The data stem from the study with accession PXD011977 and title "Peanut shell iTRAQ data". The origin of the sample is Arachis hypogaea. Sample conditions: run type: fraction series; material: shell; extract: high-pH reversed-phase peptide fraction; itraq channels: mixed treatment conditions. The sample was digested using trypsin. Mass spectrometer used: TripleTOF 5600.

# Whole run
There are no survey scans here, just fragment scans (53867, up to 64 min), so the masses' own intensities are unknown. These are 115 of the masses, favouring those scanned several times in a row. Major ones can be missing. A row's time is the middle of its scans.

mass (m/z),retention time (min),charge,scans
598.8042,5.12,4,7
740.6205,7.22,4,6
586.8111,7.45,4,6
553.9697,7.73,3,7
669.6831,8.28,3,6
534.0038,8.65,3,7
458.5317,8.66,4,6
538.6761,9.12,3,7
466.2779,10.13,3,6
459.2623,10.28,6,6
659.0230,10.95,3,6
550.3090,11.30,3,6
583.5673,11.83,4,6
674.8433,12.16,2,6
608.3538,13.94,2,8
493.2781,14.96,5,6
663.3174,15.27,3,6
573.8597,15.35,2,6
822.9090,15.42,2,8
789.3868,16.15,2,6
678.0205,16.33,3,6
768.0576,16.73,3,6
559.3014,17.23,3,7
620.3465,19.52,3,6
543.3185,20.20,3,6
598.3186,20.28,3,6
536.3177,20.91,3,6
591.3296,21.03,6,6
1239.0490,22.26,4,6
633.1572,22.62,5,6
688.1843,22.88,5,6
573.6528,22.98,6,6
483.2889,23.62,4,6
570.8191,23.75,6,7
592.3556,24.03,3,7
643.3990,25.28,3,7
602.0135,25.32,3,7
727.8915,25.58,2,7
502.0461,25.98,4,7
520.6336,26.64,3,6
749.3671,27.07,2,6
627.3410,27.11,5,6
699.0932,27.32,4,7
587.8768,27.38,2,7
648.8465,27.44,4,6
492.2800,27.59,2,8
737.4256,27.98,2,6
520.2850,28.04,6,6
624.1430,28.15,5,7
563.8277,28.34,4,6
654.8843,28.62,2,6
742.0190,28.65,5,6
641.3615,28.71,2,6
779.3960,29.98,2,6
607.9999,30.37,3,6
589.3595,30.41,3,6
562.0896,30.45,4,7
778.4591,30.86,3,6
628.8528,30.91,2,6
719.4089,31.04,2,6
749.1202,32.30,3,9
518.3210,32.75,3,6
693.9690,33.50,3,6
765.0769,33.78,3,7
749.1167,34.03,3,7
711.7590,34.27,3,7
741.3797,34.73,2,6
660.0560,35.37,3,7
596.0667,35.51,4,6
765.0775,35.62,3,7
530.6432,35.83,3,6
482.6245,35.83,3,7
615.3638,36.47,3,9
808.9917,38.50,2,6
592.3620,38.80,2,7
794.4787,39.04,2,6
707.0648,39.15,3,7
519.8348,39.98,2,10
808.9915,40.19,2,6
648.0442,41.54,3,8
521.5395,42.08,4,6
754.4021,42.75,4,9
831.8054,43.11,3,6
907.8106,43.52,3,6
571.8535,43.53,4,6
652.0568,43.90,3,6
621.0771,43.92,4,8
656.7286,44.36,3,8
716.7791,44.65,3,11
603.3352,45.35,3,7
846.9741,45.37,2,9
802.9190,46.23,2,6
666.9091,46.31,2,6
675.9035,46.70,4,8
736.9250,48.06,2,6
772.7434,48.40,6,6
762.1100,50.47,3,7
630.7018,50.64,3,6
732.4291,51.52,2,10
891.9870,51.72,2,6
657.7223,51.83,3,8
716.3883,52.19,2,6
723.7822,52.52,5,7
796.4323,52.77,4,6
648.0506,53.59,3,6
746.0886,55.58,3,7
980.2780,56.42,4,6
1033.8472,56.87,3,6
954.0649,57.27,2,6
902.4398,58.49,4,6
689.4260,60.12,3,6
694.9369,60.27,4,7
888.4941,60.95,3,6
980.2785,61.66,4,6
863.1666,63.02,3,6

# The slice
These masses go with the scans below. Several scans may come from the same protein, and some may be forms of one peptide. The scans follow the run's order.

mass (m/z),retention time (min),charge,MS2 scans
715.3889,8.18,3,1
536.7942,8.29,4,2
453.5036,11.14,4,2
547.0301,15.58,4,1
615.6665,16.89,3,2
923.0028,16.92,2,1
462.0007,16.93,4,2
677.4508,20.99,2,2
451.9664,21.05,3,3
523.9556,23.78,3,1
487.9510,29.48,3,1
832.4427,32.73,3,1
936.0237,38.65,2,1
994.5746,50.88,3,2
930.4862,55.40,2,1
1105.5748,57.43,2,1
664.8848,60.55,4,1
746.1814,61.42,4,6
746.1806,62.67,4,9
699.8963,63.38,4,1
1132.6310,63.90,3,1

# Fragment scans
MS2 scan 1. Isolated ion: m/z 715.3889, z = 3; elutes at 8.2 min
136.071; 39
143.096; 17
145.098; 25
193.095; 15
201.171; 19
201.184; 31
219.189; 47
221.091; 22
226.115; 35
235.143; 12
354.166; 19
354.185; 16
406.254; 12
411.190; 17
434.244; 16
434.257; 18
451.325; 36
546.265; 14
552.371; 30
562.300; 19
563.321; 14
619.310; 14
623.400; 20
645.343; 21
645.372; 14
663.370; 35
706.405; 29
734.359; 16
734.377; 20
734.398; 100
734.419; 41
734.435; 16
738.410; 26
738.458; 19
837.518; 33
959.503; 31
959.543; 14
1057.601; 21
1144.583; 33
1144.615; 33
Fragment ions:
- 451.325: y1 +K[iTRAQ8plex]
- 552.371: y2 +T
- 623.400: y3 +A
- 1057.601: y7
- 434.257: b1 +[iTRAQ8plex]-E
- 663.370: b3 +QT
- 734.398: b4 +A
- 959.503: b6 +PQ
- 1144.583: b8 +QG
- 645.343: b3-H2O
- 406.254: a1
- 706.405: a4
ID: [iTRAQ8plex]-EQTAPQQGYVDATK[iTRAQ8plex] (confidence 99%)
Source protein: Seed biotin-containing protein SBP65 (Ahy_B08g093365, A0A444Y5Y0)

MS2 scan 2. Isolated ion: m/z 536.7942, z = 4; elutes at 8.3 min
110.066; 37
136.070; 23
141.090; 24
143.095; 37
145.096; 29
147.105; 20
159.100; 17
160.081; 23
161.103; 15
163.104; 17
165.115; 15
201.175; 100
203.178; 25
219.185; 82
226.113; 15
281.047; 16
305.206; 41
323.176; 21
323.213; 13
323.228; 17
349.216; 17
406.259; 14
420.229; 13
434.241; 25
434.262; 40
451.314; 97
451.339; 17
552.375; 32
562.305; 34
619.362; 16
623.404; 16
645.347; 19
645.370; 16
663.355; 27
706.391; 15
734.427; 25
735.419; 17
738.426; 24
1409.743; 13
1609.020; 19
Same neutral mass as scan 1, in a different charge state and at about the same time. The peaks in common include that scan's b1, b3, y1, y2 and y3.
Fragment ions:
- 451.314: y1 +K[iTRAQ8plex]
- 552.375: y2 +T
- 623.404: y3 +A
- 738.426: y4 +D
- 434.262: b1 +[iTRAQ8plex]-E
- 562.305: b2 +Q
- 663.355: b3 +T
- 645.347: b3-H2O
- 406.259: a1
ID: [iTRAQ8plex]-EQTAPQQGYVDATK[iTRAQ8plex] (confidence 99%)
Source protein: Seed biotin-containing protein SBP65 (Ahy_B08g093365, A0A444Y5Y0)

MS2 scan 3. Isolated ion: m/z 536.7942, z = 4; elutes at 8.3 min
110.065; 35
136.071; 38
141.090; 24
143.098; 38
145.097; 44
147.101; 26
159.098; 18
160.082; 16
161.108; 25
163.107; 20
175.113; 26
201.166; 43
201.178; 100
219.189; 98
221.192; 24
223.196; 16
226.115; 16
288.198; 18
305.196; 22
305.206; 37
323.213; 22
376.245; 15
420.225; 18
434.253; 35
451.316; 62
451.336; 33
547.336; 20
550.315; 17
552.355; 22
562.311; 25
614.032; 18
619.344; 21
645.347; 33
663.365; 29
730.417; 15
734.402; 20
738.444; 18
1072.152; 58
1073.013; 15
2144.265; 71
The same precursor as scan 2 and at about the same time. Shared peaks include that scan's b1, b2, b3 and y1.
Fragment ions:
- 451.316: y1 +K[iTRAQ8plex]
- 552.355: y2 +T
- 738.444: y4 +DA
- 434.253: b1 +[iTRAQ8plex]-E
- 562.311: b2 +Q
- 663.365: b3 +T
- 734.402: b4 +A
- 645.347: b3-H2O
ID: [iTRAQ8plex]-EQTAPQQGYVDATK[iTRAQ8plex] (confidence 99%)
Source protein: Seed biotin-containing protein SBP65 (Ahy_B08g093365, A0A444Y5Y0)

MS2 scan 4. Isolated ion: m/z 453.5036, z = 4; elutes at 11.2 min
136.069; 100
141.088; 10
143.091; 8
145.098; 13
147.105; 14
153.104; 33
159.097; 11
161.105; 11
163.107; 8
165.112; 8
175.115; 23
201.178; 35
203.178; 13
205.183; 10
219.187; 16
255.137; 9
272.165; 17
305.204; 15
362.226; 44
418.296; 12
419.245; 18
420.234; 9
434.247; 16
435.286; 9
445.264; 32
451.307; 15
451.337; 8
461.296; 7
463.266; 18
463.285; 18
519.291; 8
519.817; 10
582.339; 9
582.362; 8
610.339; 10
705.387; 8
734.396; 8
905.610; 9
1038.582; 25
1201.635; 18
Fragment ions:
- 1038.582: y6
- 463.285: b2 +[iTRAQ8plex]-GT
- 610.339: b3 +F
- 445.264: b2-H2O
- 435.286: a2
- 582.362: a3
ID: [iTRAQ8plex]-GTFYGNYK[iTRAQ8plex]PR (confidence 90%)
Source protein: Alcohol dehydrogenase 1 (Ahy_A08g038116, A0A445BSX5)

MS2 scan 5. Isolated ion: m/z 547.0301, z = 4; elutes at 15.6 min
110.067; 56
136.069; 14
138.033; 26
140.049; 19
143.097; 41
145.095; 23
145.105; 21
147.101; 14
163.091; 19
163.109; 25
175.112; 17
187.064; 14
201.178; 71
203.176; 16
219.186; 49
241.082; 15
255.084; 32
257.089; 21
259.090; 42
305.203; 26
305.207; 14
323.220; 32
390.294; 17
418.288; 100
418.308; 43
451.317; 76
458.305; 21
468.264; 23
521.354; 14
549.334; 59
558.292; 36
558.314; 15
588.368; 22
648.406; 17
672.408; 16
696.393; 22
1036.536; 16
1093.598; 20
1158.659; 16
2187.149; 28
Fragment ions:
- 451.317: y1 +K[iTRAQ8plex]
- 588.368: y2 +H
- 1036.536: y6
- 418.288: b1 +[iTRAQ8plex]-L
- 549.334: b2 +M
- 648.406: b3 +V
- 390.294: a1
ID: [iTRAQ8plex]-LMVGGEEESETMHK[iTRAQ8plex] (confidence 90%)
Source protein: Seed biotin-containing protein SBP65 (Ahy_B08g093365, A0A444Y5Y0)

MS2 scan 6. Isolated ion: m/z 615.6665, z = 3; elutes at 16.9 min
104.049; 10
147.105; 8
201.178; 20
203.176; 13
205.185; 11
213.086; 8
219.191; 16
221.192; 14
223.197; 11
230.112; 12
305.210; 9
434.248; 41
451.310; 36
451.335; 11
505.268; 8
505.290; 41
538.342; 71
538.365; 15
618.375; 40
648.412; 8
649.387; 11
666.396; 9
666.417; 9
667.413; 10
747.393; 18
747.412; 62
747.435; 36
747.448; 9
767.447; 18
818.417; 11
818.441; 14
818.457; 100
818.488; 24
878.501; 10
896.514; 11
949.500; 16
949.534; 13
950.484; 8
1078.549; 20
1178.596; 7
Fragment ions:
- 451.310: y1 +K[iTRAQ8plex]
- 538.342: y2 +S
- 666.417: y3 +Q
- 767.447: y4 +T
- 896.514: y5 +E
- 434.248: b1 +[iTRAQ8plex]-E
- 505.290: b2 +A
- 618.375: b3 +L
- 747.412: b4 +E
- 818.457: b5 +A
- 949.500: b6 +M
- 1078.549: b7 +E
- 649.387: y3-NH3
- 878.501: y5-H2O
- 505.268: y6-H2O^2
- 230.112: internal-TQ
- 305.210: tag ion
ID: [iTRAQ8plex]-EALEAMETQSK[iTRAQ8plex] (confidence 99%)
Source protein: ATP synthase 24 kDa subunit, mitochondrial (Ahy_A03g011981, A0A445DS79)

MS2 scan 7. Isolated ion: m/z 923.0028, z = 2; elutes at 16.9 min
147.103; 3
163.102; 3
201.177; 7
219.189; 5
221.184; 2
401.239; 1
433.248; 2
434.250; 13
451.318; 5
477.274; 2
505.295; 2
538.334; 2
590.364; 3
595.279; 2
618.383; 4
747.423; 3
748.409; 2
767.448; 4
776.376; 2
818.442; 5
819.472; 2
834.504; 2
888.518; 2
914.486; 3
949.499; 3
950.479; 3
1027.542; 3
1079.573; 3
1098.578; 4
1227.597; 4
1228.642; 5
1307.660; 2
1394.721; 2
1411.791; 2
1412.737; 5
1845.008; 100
Same neutral mass as scan 6, at another charge and at about the same time. Recurring here: that scan's b1, b2, b3, b4, b5, b6, y1 and y4.
Fragment ions:
- 451.318: y1 +K[iTRAQ8plex]
- 767.448: y4 +TQS
- 1027.542: y6 +ME
- 1098.578: y7 +A
- 1227.597: y8 +E
- 434.250: b1 +[iTRAQ8plex]-E
- 505.295: b2 +A
- 618.383: b3 +L
- 747.423: b4 +E
- 818.442: b5 +A
- 949.499: b6 +M
- 1307.660: b9 +ETQ
- 1394.721: y10-NH3
- 914.486: parent-NH3^2
ID: [iTRAQ8plex]-EALEAMETQSK[iTRAQ8plex] (confidence 99%)
Source protein: ATP synthase 24 kDa subunit, mitochondrial (Ahy_A03g011981, A0A445DS79)

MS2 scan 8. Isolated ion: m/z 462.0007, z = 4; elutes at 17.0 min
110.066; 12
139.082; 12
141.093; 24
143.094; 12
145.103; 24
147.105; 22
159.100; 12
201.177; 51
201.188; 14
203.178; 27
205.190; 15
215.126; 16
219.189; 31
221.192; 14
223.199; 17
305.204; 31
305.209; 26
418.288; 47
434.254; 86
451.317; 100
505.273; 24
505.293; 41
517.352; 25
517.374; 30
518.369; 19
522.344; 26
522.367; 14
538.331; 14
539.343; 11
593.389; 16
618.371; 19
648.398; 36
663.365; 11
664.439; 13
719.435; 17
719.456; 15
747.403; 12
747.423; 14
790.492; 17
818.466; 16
Same neutral mass as scan 6, at another charge and at about the same time. Shared peaks include scan 6's b1, b2, b3, b4, b5 and y1.
Fragment ions:
- 451.317: y1 +K[iTRAQ8plex]
- 434.254: b1 +[iTRAQ8plex]-E
- 505.293: b2 +A
- 618.371: b3 +L
- 747.423: b4 +E
- 818.466: b5 +A
- 648.398: y3-H2O
- 505.273: y6-H2O^2
ID: [iTRAQ8plex]-EALEAMETQSK[iTRAQ8plex] (confidence 99%)
Source protein: ATP synthase 24 kDa subunit, mitochondrial (Ahy_A03g011981, A0A445DS79)

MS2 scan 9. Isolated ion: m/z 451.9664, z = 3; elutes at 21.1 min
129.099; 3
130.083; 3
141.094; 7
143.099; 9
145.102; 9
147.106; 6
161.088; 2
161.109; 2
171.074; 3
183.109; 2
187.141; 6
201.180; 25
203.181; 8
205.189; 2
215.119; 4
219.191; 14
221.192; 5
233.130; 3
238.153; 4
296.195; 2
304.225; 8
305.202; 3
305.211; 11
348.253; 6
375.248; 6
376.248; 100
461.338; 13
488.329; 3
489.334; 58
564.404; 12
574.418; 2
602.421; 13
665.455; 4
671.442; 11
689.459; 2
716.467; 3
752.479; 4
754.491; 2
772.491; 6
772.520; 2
Fragment ions:
- 564.404: y2 +IK[iTRAQ8plex]
- 665.455: y3 +T
- 752.479: y4 +S
- 376.248: b1 +[iTRAQ8plex]-A
- 489.334: b2 +I
- 602.421: b3 +L
- 689.459: b4 +S
- 671.442: b4-H2O
- 772.491: b5-H2O
- 348.253: a1
- 461.338: a2
- 574.418: a3
- 305.211: tag ion
ID: [iTRAQ8plex]-AILSTIK[iTRAQ8plex] (confidence 99%)
Source protein: ATP synthase subunit alpha (atp1, A0A8F2YUP9)

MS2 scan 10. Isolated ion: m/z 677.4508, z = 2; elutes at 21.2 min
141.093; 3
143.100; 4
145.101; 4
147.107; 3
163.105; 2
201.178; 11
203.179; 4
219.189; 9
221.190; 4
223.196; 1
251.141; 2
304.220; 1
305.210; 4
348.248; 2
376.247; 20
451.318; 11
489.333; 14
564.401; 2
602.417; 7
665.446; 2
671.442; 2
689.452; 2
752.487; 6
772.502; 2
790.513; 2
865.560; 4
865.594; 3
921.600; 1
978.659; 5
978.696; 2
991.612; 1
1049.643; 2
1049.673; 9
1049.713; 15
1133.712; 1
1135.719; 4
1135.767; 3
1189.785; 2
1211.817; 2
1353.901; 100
The same neutral mass as scan 9, in a different charge state and at about the same time. The peaks in common include scan 9's b1, b2, b3, b4, y2, y3 and y4.
Fragment ions:
- 451.318: y1 +K[iTRAQ8plex]
- 564.401: y2 +I
- 665.446: y3 +T
- 752.487: y4 +S
- 865.560: y5 +L
- 978.659: y6 +I
- 376.247: b1 +[iTRAQ8plex]-A
- 489.333: b2 +I
- 602.417: b3 +L
- 689.452: b4 +S
- 790.513: b5 +T
- 671.442: b4-H2O
- 772.502: b5-H2O
- 305.210: tag ion
ID: [iTRAQ8plex]-AILSTIK[iTRAQ8plex] (confidence 99%)
Source protein: ATP synthase subunit alpha (atp1, A0A8F2YUP9)

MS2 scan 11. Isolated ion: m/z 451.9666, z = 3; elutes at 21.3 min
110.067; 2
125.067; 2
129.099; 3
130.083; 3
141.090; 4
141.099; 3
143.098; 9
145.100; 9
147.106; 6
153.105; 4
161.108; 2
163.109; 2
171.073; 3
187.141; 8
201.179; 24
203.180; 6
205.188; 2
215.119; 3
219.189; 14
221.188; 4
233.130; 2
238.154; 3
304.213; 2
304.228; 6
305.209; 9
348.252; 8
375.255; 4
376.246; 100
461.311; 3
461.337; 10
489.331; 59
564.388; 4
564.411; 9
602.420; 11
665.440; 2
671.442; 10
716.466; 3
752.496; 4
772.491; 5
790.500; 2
Same precursor as scan 9 and at about the same time. Recurring here: scan 9's b1, b2, b3, y2, y3 and y4.
Fragment ions:
- 564.411: y2 +IK[iTRAQ8plex]
- 665.440: y3 +T
- 752.496: y4 +S
- 376.246: b1 +[iTRAQ8plex]-A
- 489.331: b2 +I
- 602.420: b3 +L
- 790.500: b5 +ST
- 671.442: b4-H2O
- 772.491: b5-H2O
- 348.252: a1
- 461.337: a2
ID: [iTRAQ8plex]-AILSTIK[iTRAQ8plex] (confidence 98%)
Source protein: ATP synthase subunit alpha (atp1, A0A8F2YUP9)

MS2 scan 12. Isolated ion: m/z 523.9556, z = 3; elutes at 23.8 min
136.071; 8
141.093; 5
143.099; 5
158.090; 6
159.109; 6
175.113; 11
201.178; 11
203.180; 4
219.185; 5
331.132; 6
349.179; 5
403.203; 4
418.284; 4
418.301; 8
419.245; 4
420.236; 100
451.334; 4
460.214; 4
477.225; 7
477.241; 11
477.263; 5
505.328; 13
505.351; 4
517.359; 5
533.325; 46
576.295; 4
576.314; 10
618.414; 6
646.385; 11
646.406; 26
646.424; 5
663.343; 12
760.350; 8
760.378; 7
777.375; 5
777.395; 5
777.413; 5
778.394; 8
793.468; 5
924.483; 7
Fragment ions:
- 349.179: y3 +SSR
- 477.241: y4 +Q
- 576.314: y5 +V
- 663.343: y6 +S
- 777.375: y7 +N
- 420.236: b1 +[iTRAQ8plex]-D
- 533.325: b2 +I
- 646.406: b3 +L
- 793.468: b4 +F
- 158.090: y1-NH3
- 460.214: y4-NH3
- 760.350: y7-NH3
- 505.328: a2
- 618.414: a3
ID: [iTRAQ8plex]-DILFNSVQSSR (confidence 99%)
Source protein: MPN domain-containing protein (Ahy_A08g040750, A0A445C072)

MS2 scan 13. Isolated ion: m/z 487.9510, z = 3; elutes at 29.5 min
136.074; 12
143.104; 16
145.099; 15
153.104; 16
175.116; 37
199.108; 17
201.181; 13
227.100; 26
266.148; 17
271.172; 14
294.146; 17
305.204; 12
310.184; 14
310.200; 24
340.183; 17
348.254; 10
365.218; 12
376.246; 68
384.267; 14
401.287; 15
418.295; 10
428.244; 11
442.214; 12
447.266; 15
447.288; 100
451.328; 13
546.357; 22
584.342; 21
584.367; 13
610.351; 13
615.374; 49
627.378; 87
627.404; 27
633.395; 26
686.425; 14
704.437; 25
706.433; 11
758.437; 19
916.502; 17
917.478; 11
Fragment ions:
- 175.116: y1 +R
- 401.287: y3 +LL
- 627.378: y5 +PE
- 758.437: y6 +M
- 916.502: y8 +SA
- 376.246: b1 +[iTRAQ8plex]-A
- 447.288: b2 +A
- 546.357: b3 +V
- 633.395: b4 +S
- 704.437: b5 +A
- 271.172: y2-NH3
- 384.267: y3-NH3
- 610.351: y5-NH3
- 615.374: b4-H2O
- 686.425: b5-H2O
- 348.254: a1
ID: [iTRAQ8plex]-AAVSAMPELLR (confidence 99%)
Source protein: Mitogen-activated protein kinase (Ahy_B03g061716, A0A444ZRX3)

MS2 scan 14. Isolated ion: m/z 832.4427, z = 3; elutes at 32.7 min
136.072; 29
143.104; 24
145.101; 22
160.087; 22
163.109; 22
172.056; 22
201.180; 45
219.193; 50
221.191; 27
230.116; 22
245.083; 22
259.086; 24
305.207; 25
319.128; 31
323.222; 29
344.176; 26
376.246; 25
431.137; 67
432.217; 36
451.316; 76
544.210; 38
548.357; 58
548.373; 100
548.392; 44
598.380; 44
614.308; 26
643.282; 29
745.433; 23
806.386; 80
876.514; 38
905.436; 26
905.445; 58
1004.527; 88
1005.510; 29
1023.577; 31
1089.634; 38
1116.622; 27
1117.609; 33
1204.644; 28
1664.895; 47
Fragment ions:
- 451.316: y1 +K[iTRAQ8plex]
- 598.380: y2 +F
- 806.386: b4
- 905.445: b5 +V
- 1004.527: b6 +V
- 1117.609: b7 +L
- 1204.644: b8 +S
ID: [iTRAQ8plex]-DQEEVVLSSEQDSFFK[iTRAQ8plex] (confidence 90%)
Source protein: Alcohol dehydrogenase 1 (Ahy_A08g038116, A0A445BSX5)

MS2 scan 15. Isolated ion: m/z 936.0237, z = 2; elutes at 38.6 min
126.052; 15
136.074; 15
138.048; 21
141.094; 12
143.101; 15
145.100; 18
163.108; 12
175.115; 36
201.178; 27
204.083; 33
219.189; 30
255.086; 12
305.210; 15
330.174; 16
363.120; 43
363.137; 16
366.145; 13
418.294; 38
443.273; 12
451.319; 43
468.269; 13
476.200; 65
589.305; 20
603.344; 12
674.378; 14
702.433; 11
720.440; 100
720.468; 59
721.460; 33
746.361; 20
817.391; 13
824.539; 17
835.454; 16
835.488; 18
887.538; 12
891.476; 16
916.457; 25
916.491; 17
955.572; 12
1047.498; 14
Fragment ions:
- 451.319: y1 +K[iTRAQ8plex]
- 468.269: b1 +[iTRAQ8plex]-Y
- 746.361: b3 +YD
- 817.391: b4 +A
- 916.457: b5 +V
- 1047.498: b6 +M
- 603.344: a2
- 136.074: imm. Y
- 305.210: tag ion
ID: [iTRAQ8plex]-YYDAVMPYLK[iTRAQ8plex] (confidence 99%)
Source protein: Mitogen-activated protein kinase (Ahy_B03g061716, A0A444ZRX3)

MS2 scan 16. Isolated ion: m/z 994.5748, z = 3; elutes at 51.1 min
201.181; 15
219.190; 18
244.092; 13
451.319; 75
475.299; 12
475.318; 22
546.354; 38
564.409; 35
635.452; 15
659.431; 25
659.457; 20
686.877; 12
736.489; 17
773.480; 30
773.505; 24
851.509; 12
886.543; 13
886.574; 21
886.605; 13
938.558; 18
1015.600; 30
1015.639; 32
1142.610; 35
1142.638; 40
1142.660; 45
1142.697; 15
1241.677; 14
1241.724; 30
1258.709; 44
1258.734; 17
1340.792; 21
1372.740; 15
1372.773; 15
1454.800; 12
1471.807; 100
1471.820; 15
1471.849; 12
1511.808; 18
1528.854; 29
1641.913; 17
Fragment ions:
- 451.319: y1 +K[iTRAQ8plex]
- 564.409: y2 +I
- 736.489: y4 +TA
- 851.509: y5 +D
- 938.558: y6 +S
- 1142.638: y8 +FG
- 1241.724: y9 +V
- 1340.792: y10 +V
- 475.318: b2 +[iTRAQ8plex]-GI
- 546.354: b3 +A
- 659.431: b4 +L
- 773.480: b5 +N
- 886.574: b6 +L
- 1015.600: b7 +E
- 1258.709: b9 +NE
- 1372.740: b10 +N
- 1471.807: b11 +V
- 1528.854: b12 +G
- 1641.913: b13 +I
- 1241.677: b9-NH3
- 1454.800: b11-NH3
- 1511.808: b12-NH3
- 244.092: internal-EN
ID: [iTRAQ8plex]-GIALNLENENVGIVVFGSDTAIK[iTRAQ8plex] (confidence 99%)
Source protein: ATP synthase subunit alpha (atp1, A0A8F2YUP9)

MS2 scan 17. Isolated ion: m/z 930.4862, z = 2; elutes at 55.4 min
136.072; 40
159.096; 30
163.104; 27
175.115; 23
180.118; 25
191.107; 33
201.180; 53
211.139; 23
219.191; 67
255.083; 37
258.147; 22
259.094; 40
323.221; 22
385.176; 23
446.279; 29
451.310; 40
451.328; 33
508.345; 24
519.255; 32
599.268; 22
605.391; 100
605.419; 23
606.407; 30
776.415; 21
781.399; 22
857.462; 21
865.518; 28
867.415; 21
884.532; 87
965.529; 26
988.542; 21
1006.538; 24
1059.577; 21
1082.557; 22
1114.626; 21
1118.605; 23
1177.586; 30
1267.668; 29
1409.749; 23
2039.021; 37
Fragment ions: no assignments
ID: no reliable match

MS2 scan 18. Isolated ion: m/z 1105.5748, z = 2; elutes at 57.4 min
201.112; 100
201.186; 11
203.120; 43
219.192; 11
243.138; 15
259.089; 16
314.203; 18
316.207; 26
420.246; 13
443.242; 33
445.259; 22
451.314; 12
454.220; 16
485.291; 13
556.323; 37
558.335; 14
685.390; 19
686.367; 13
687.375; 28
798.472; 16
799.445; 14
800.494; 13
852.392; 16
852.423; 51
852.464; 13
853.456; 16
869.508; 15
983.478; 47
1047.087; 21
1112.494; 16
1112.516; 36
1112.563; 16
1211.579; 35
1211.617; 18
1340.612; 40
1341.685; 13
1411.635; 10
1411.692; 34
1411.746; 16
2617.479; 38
Fragment ions: no assignments
ID: not identified

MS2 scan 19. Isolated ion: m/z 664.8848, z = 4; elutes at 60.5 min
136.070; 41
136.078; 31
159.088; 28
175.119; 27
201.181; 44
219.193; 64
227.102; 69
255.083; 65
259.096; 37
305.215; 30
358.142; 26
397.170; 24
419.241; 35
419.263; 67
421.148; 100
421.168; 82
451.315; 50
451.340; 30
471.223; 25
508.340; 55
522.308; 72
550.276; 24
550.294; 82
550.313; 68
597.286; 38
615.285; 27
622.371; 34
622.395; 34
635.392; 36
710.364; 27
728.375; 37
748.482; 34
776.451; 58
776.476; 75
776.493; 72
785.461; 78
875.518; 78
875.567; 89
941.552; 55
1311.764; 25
Fragment ions:
- 451.315: y1 +K[iTRAQ8plex]
- 508.340: y2 +G
- 622.371: y3 +N
- 785.461: y4 +Y
- 941.552: y6 +GV
- 1311.764: y10
- 419.263: b1 +[iTRAQ8plex]-N
- 550.294: b2 +M
- 776.476: b4 +II
- 875.518: b5 +V
- 522.308: a2
- 635.392: a3
- 358.142: internal-PEM
- 615.285: internal-PEMIGS
- 136.078: imm. Y
- 305.215: tag ion
ID: [iTRAQ8plex]-NMIIVPEMIGSIIGVYNGK[iTRAQ8plex] (confidence 99%)
Source protein: Protein FAR1-RELATED SEQUENCE (Ahy_A06g026381, A0A445CKC1)

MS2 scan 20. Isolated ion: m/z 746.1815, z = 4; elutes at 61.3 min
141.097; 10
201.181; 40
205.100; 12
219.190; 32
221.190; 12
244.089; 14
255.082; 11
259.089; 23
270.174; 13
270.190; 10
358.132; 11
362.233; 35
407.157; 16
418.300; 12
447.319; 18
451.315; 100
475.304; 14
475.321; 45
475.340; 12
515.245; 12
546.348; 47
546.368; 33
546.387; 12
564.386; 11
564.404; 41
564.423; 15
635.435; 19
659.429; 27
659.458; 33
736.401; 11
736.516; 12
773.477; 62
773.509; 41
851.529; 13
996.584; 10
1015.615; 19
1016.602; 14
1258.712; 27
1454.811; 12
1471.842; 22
Same neutral mass as scan 16, at another charge, but 10 min later. Recurring here: that scan's b2, b3, b4, b5, b7, b9, y1 and y2.
Fragment ions:
- 451.315: y1 +K[iTRAQ8plex]
- 564.404: y2 +I
- 635.435: y3 +A
- 851.529: y5 +DT
- 362.233: b1 +[iTRAQ8plex]-G
- 475.321: b2 +I
- 546.348: b3 +A
- 659.429: b4 +L
- 773.477: b5 +N
- 1015.615: b7 +LE
- 1258.712: b9 +NE
- 546.387: y2-H2O
- 447.319: a2
- 358.132: internal-NEN
- 407.157: internal-FGSD
ID: [iTRAQ8plex]-GIALNLENENVGIVVFGSDTAIK[iTRAQ8plex] (confidence 99%)
Source protein: ATP synthase subunit alpha (atp1, A0A8F2YUP9)

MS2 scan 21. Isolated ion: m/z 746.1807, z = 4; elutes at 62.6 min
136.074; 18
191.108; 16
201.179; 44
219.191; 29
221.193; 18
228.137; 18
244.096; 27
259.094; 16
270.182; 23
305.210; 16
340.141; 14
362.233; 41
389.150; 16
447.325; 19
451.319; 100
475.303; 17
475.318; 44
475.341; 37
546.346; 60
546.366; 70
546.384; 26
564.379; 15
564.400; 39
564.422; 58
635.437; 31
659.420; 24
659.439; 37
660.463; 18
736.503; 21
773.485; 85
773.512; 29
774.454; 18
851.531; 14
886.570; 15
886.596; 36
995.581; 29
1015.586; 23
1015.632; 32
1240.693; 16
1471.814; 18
Same precursor as scan 20. The peaks in common include that scan's b2, b3, b4, b5, y1, y2, y3 and y5.
Fragment ions:
- 451.319: y1 +K[iTRAQ8plex]
- 564.400: y2 +I
- 635.437: y3 +A
- 851.531: y5 +DT
- 995.581: y7 +GS
- 362.233: b1 +[iTRAQ8plex]-G
- 475.318: b2 +I
- 546.346: b3 +A
- 659.439: b4 +L
- 773.485: b5 +N
- 886.570: b6 +L
- 1471.814: b11
- 1240.693: b9-H2O
- 447.325: a2
- 228.137: internal-LN
- 270.182: internal-VGI
- 305.210: tag ion
ID: [iTRAQ8plex]-GIALNLENENVGIVVFGSDTAIK[iTRAQ8plex] (confidence 99%)
Source protein: ATP synthase subunit alpha (atp1, A0A8F2YUP9)

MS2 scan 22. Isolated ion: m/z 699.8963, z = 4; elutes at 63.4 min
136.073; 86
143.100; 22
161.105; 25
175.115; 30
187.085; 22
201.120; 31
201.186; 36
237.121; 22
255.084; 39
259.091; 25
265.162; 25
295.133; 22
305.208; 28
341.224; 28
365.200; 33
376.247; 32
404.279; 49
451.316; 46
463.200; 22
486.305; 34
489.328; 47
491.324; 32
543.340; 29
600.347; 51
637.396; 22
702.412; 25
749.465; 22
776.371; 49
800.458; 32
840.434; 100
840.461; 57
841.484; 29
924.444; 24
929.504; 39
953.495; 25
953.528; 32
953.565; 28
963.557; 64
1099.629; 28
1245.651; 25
Fragment ions:
- 486.305: y4
- 600.347: y6 +GG
- 800.458: y8 +VT
- 929.504: y9 +E
- 1099.629: y11 +AV
- 404.279: b1 +[iTRAQ8plex]-V
- 840.434: b5
- 953.528: b6 +L
- 136.073: imm. Y
ID: [iTRAQ8plex]-VSYADLYQLAGVIAVEVTGGPTIR (confidence 90%)
Source protein: L-ascorbate peroxidase (Ahy_Scaffold1g107121, A0A444WUK2)

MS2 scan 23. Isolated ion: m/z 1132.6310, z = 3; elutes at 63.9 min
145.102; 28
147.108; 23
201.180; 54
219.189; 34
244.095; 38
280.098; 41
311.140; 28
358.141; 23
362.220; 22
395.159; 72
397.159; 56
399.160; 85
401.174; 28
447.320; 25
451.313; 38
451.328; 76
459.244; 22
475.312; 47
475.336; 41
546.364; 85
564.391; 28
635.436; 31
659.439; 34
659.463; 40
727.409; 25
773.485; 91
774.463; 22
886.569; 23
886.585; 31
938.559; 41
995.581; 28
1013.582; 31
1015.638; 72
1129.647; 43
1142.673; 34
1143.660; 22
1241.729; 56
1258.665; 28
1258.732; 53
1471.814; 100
Compared with scan 16, this peptide measures about 414.17 Da heavier. Recurring here: that scan's b2, b3, b4, b5, b6 and b11.
Fragment ions:
- 475.312: b2 +[iTRAQ8plex]-GI
- 546.364: b3 +A
- 659.439: b4 +L
- 773.485: b5 +N
- 886.569: b6 +L
- 1129.647: b8 +EN
- 1471.814: b11 +ENV
- 447.320: a2
ID: [iTRAQ8plex]-GIALNLENENVGIVVFGSDTAIK[iTRAQ8plex]EGDL (confidence 80%)
Source protein: ATP synthase subunit alpha (atp1, A0A8F2YUP9), if the peptide is right

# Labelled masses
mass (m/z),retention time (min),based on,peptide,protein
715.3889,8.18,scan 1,[iTRAQ8plex]-EQTAPQQGYVDATK[iTRAQ8plex],Seed biotin-containing protein SBP65 (A0A444Y5Y0)
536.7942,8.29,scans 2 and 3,[iTRAQ8plex]-EQTAPQQGYVDATK[iTRAQ8plex],Seed biotin-containing protein SBP65 (A0A444Y5Y0)
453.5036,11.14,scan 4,[iTRAQ8plex]-GTFYGNYK[iTRAQ8plex]PR,Alcohol dehydrogenase 1 (A0A445BSX5)
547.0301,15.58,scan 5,[iTRAQ8plex]-LMVGGEEESETMHK[iTRAQ8plex],Seed biotin-containing protein SBP65 (A0A444Y5Y0)
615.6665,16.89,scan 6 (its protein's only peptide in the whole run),[iTRAQ8plex]-EALEAMETQSK[iTRAQ8plex],"ATP synthase 24 kDa subunit, mitochondrial (A0A445DS79) (rests on one peptide)"
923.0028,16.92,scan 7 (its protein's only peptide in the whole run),[iTRAQ8plex]-EALEAMETQSK[iTRAQ8plex],"ATP synthase 24 kDa subunit, mitochondrial (A0A445DS79) (rests on one peptide)"
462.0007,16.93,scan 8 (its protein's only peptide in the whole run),[iTRAQ8plex]-EALEAMETQSK[iTRAQ8plex],"ATP synthase 24 kDa subunit, mitochondrial (A0A445DS79) (rests on one peptide)"
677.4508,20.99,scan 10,[iTRAQ8plex]-AILSTIK[iTRAQ8plex],atp1
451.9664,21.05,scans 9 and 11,[iTRAQ8plex]-AILSTIK[iTRAQ8plex],atp1
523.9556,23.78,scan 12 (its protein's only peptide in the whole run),[iTRAQ8plex]-DILFNSVQSSR,MPN domain-containing protein (A0A445C072) (rests on one peptide)
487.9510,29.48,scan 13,[iTRAQ8plex]-AAVSAMPELLR,Mitogen-activated protein kinase (A0A444ZRX3)
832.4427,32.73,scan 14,[iTRAQ8plex]-DQEEVVLSSEQDSFFK[iTRAQ8plex],Alcohol dehydrogenase 1 (A0A445BSX5)
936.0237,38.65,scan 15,[iTRAQ8plex]-YYDAVMPYLK[iTRAQ8plex],Mitogen-activated protein kinase (A0A444ZRX3)
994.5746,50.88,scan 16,[iTRAQ8plex]-GIALNLENENVGIVVFGSDTAIK[iTRAQ8plex],atp1
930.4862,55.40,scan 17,unknown,-
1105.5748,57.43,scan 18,unknown,-
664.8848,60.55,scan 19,[iTRAQ8plex]-NMIIVPEMIGSIIGVYNGK[iTRAQ8plex],Protein FAR1-RELATED SEQUENCE (A0A445CKC1)
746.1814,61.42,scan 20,[iTRAQ8plex]-GIALNLENENVGIVVFGSDTAIK[iTRAQ8plex],atp1
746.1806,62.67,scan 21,[iTRAQ8plex]-GIALNLENENVGIVVFGSDTAIK[iTRAQ8plex],atp1
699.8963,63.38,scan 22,[iTRAQ8plex]-VSYADLYQLAGVIAVEVTGGPTIR,L-ascorbate peroxidase (A0A444WUK2)
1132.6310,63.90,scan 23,[iTRAQ8plex]-GIALNLENENVGIVVFGSDTAIK[iTRAQ8plex]EGDL (uncertain),"atp1, if the peptide is right"

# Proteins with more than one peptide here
- Scans 1, 2, 3 and 5: 2 peptides of Seed biotin-containing protein SBP65 (Ahy_B08g093365, A0A444Y5Y0). These scans cover residues 213-226 and 519-532 of its 541 residues.
- Scans 4 and 14: 2 peptides of Alcohol dehydrogenase 1 (Ahy_A08g038116, A0A445BSX5). These scans cover residues 320-329 and 684-699 of its 985 residues.
- Scans 9, 10, 11, 16, 20 and 21: 2 peptides of ATP synthase subunit alpha (atp1, A0A8F2YUP9). These scans cover residues 63-85 and 470-476 of its 507 residues. Scan 23 may belong here too.
- Scans 13 and 15: 2 peptides of Mitogen-activated protein kinase (Ahy_B03g061716, A0A444ZRX3). These scans cover residues 542-551 and 688-698 of its 1407 residues.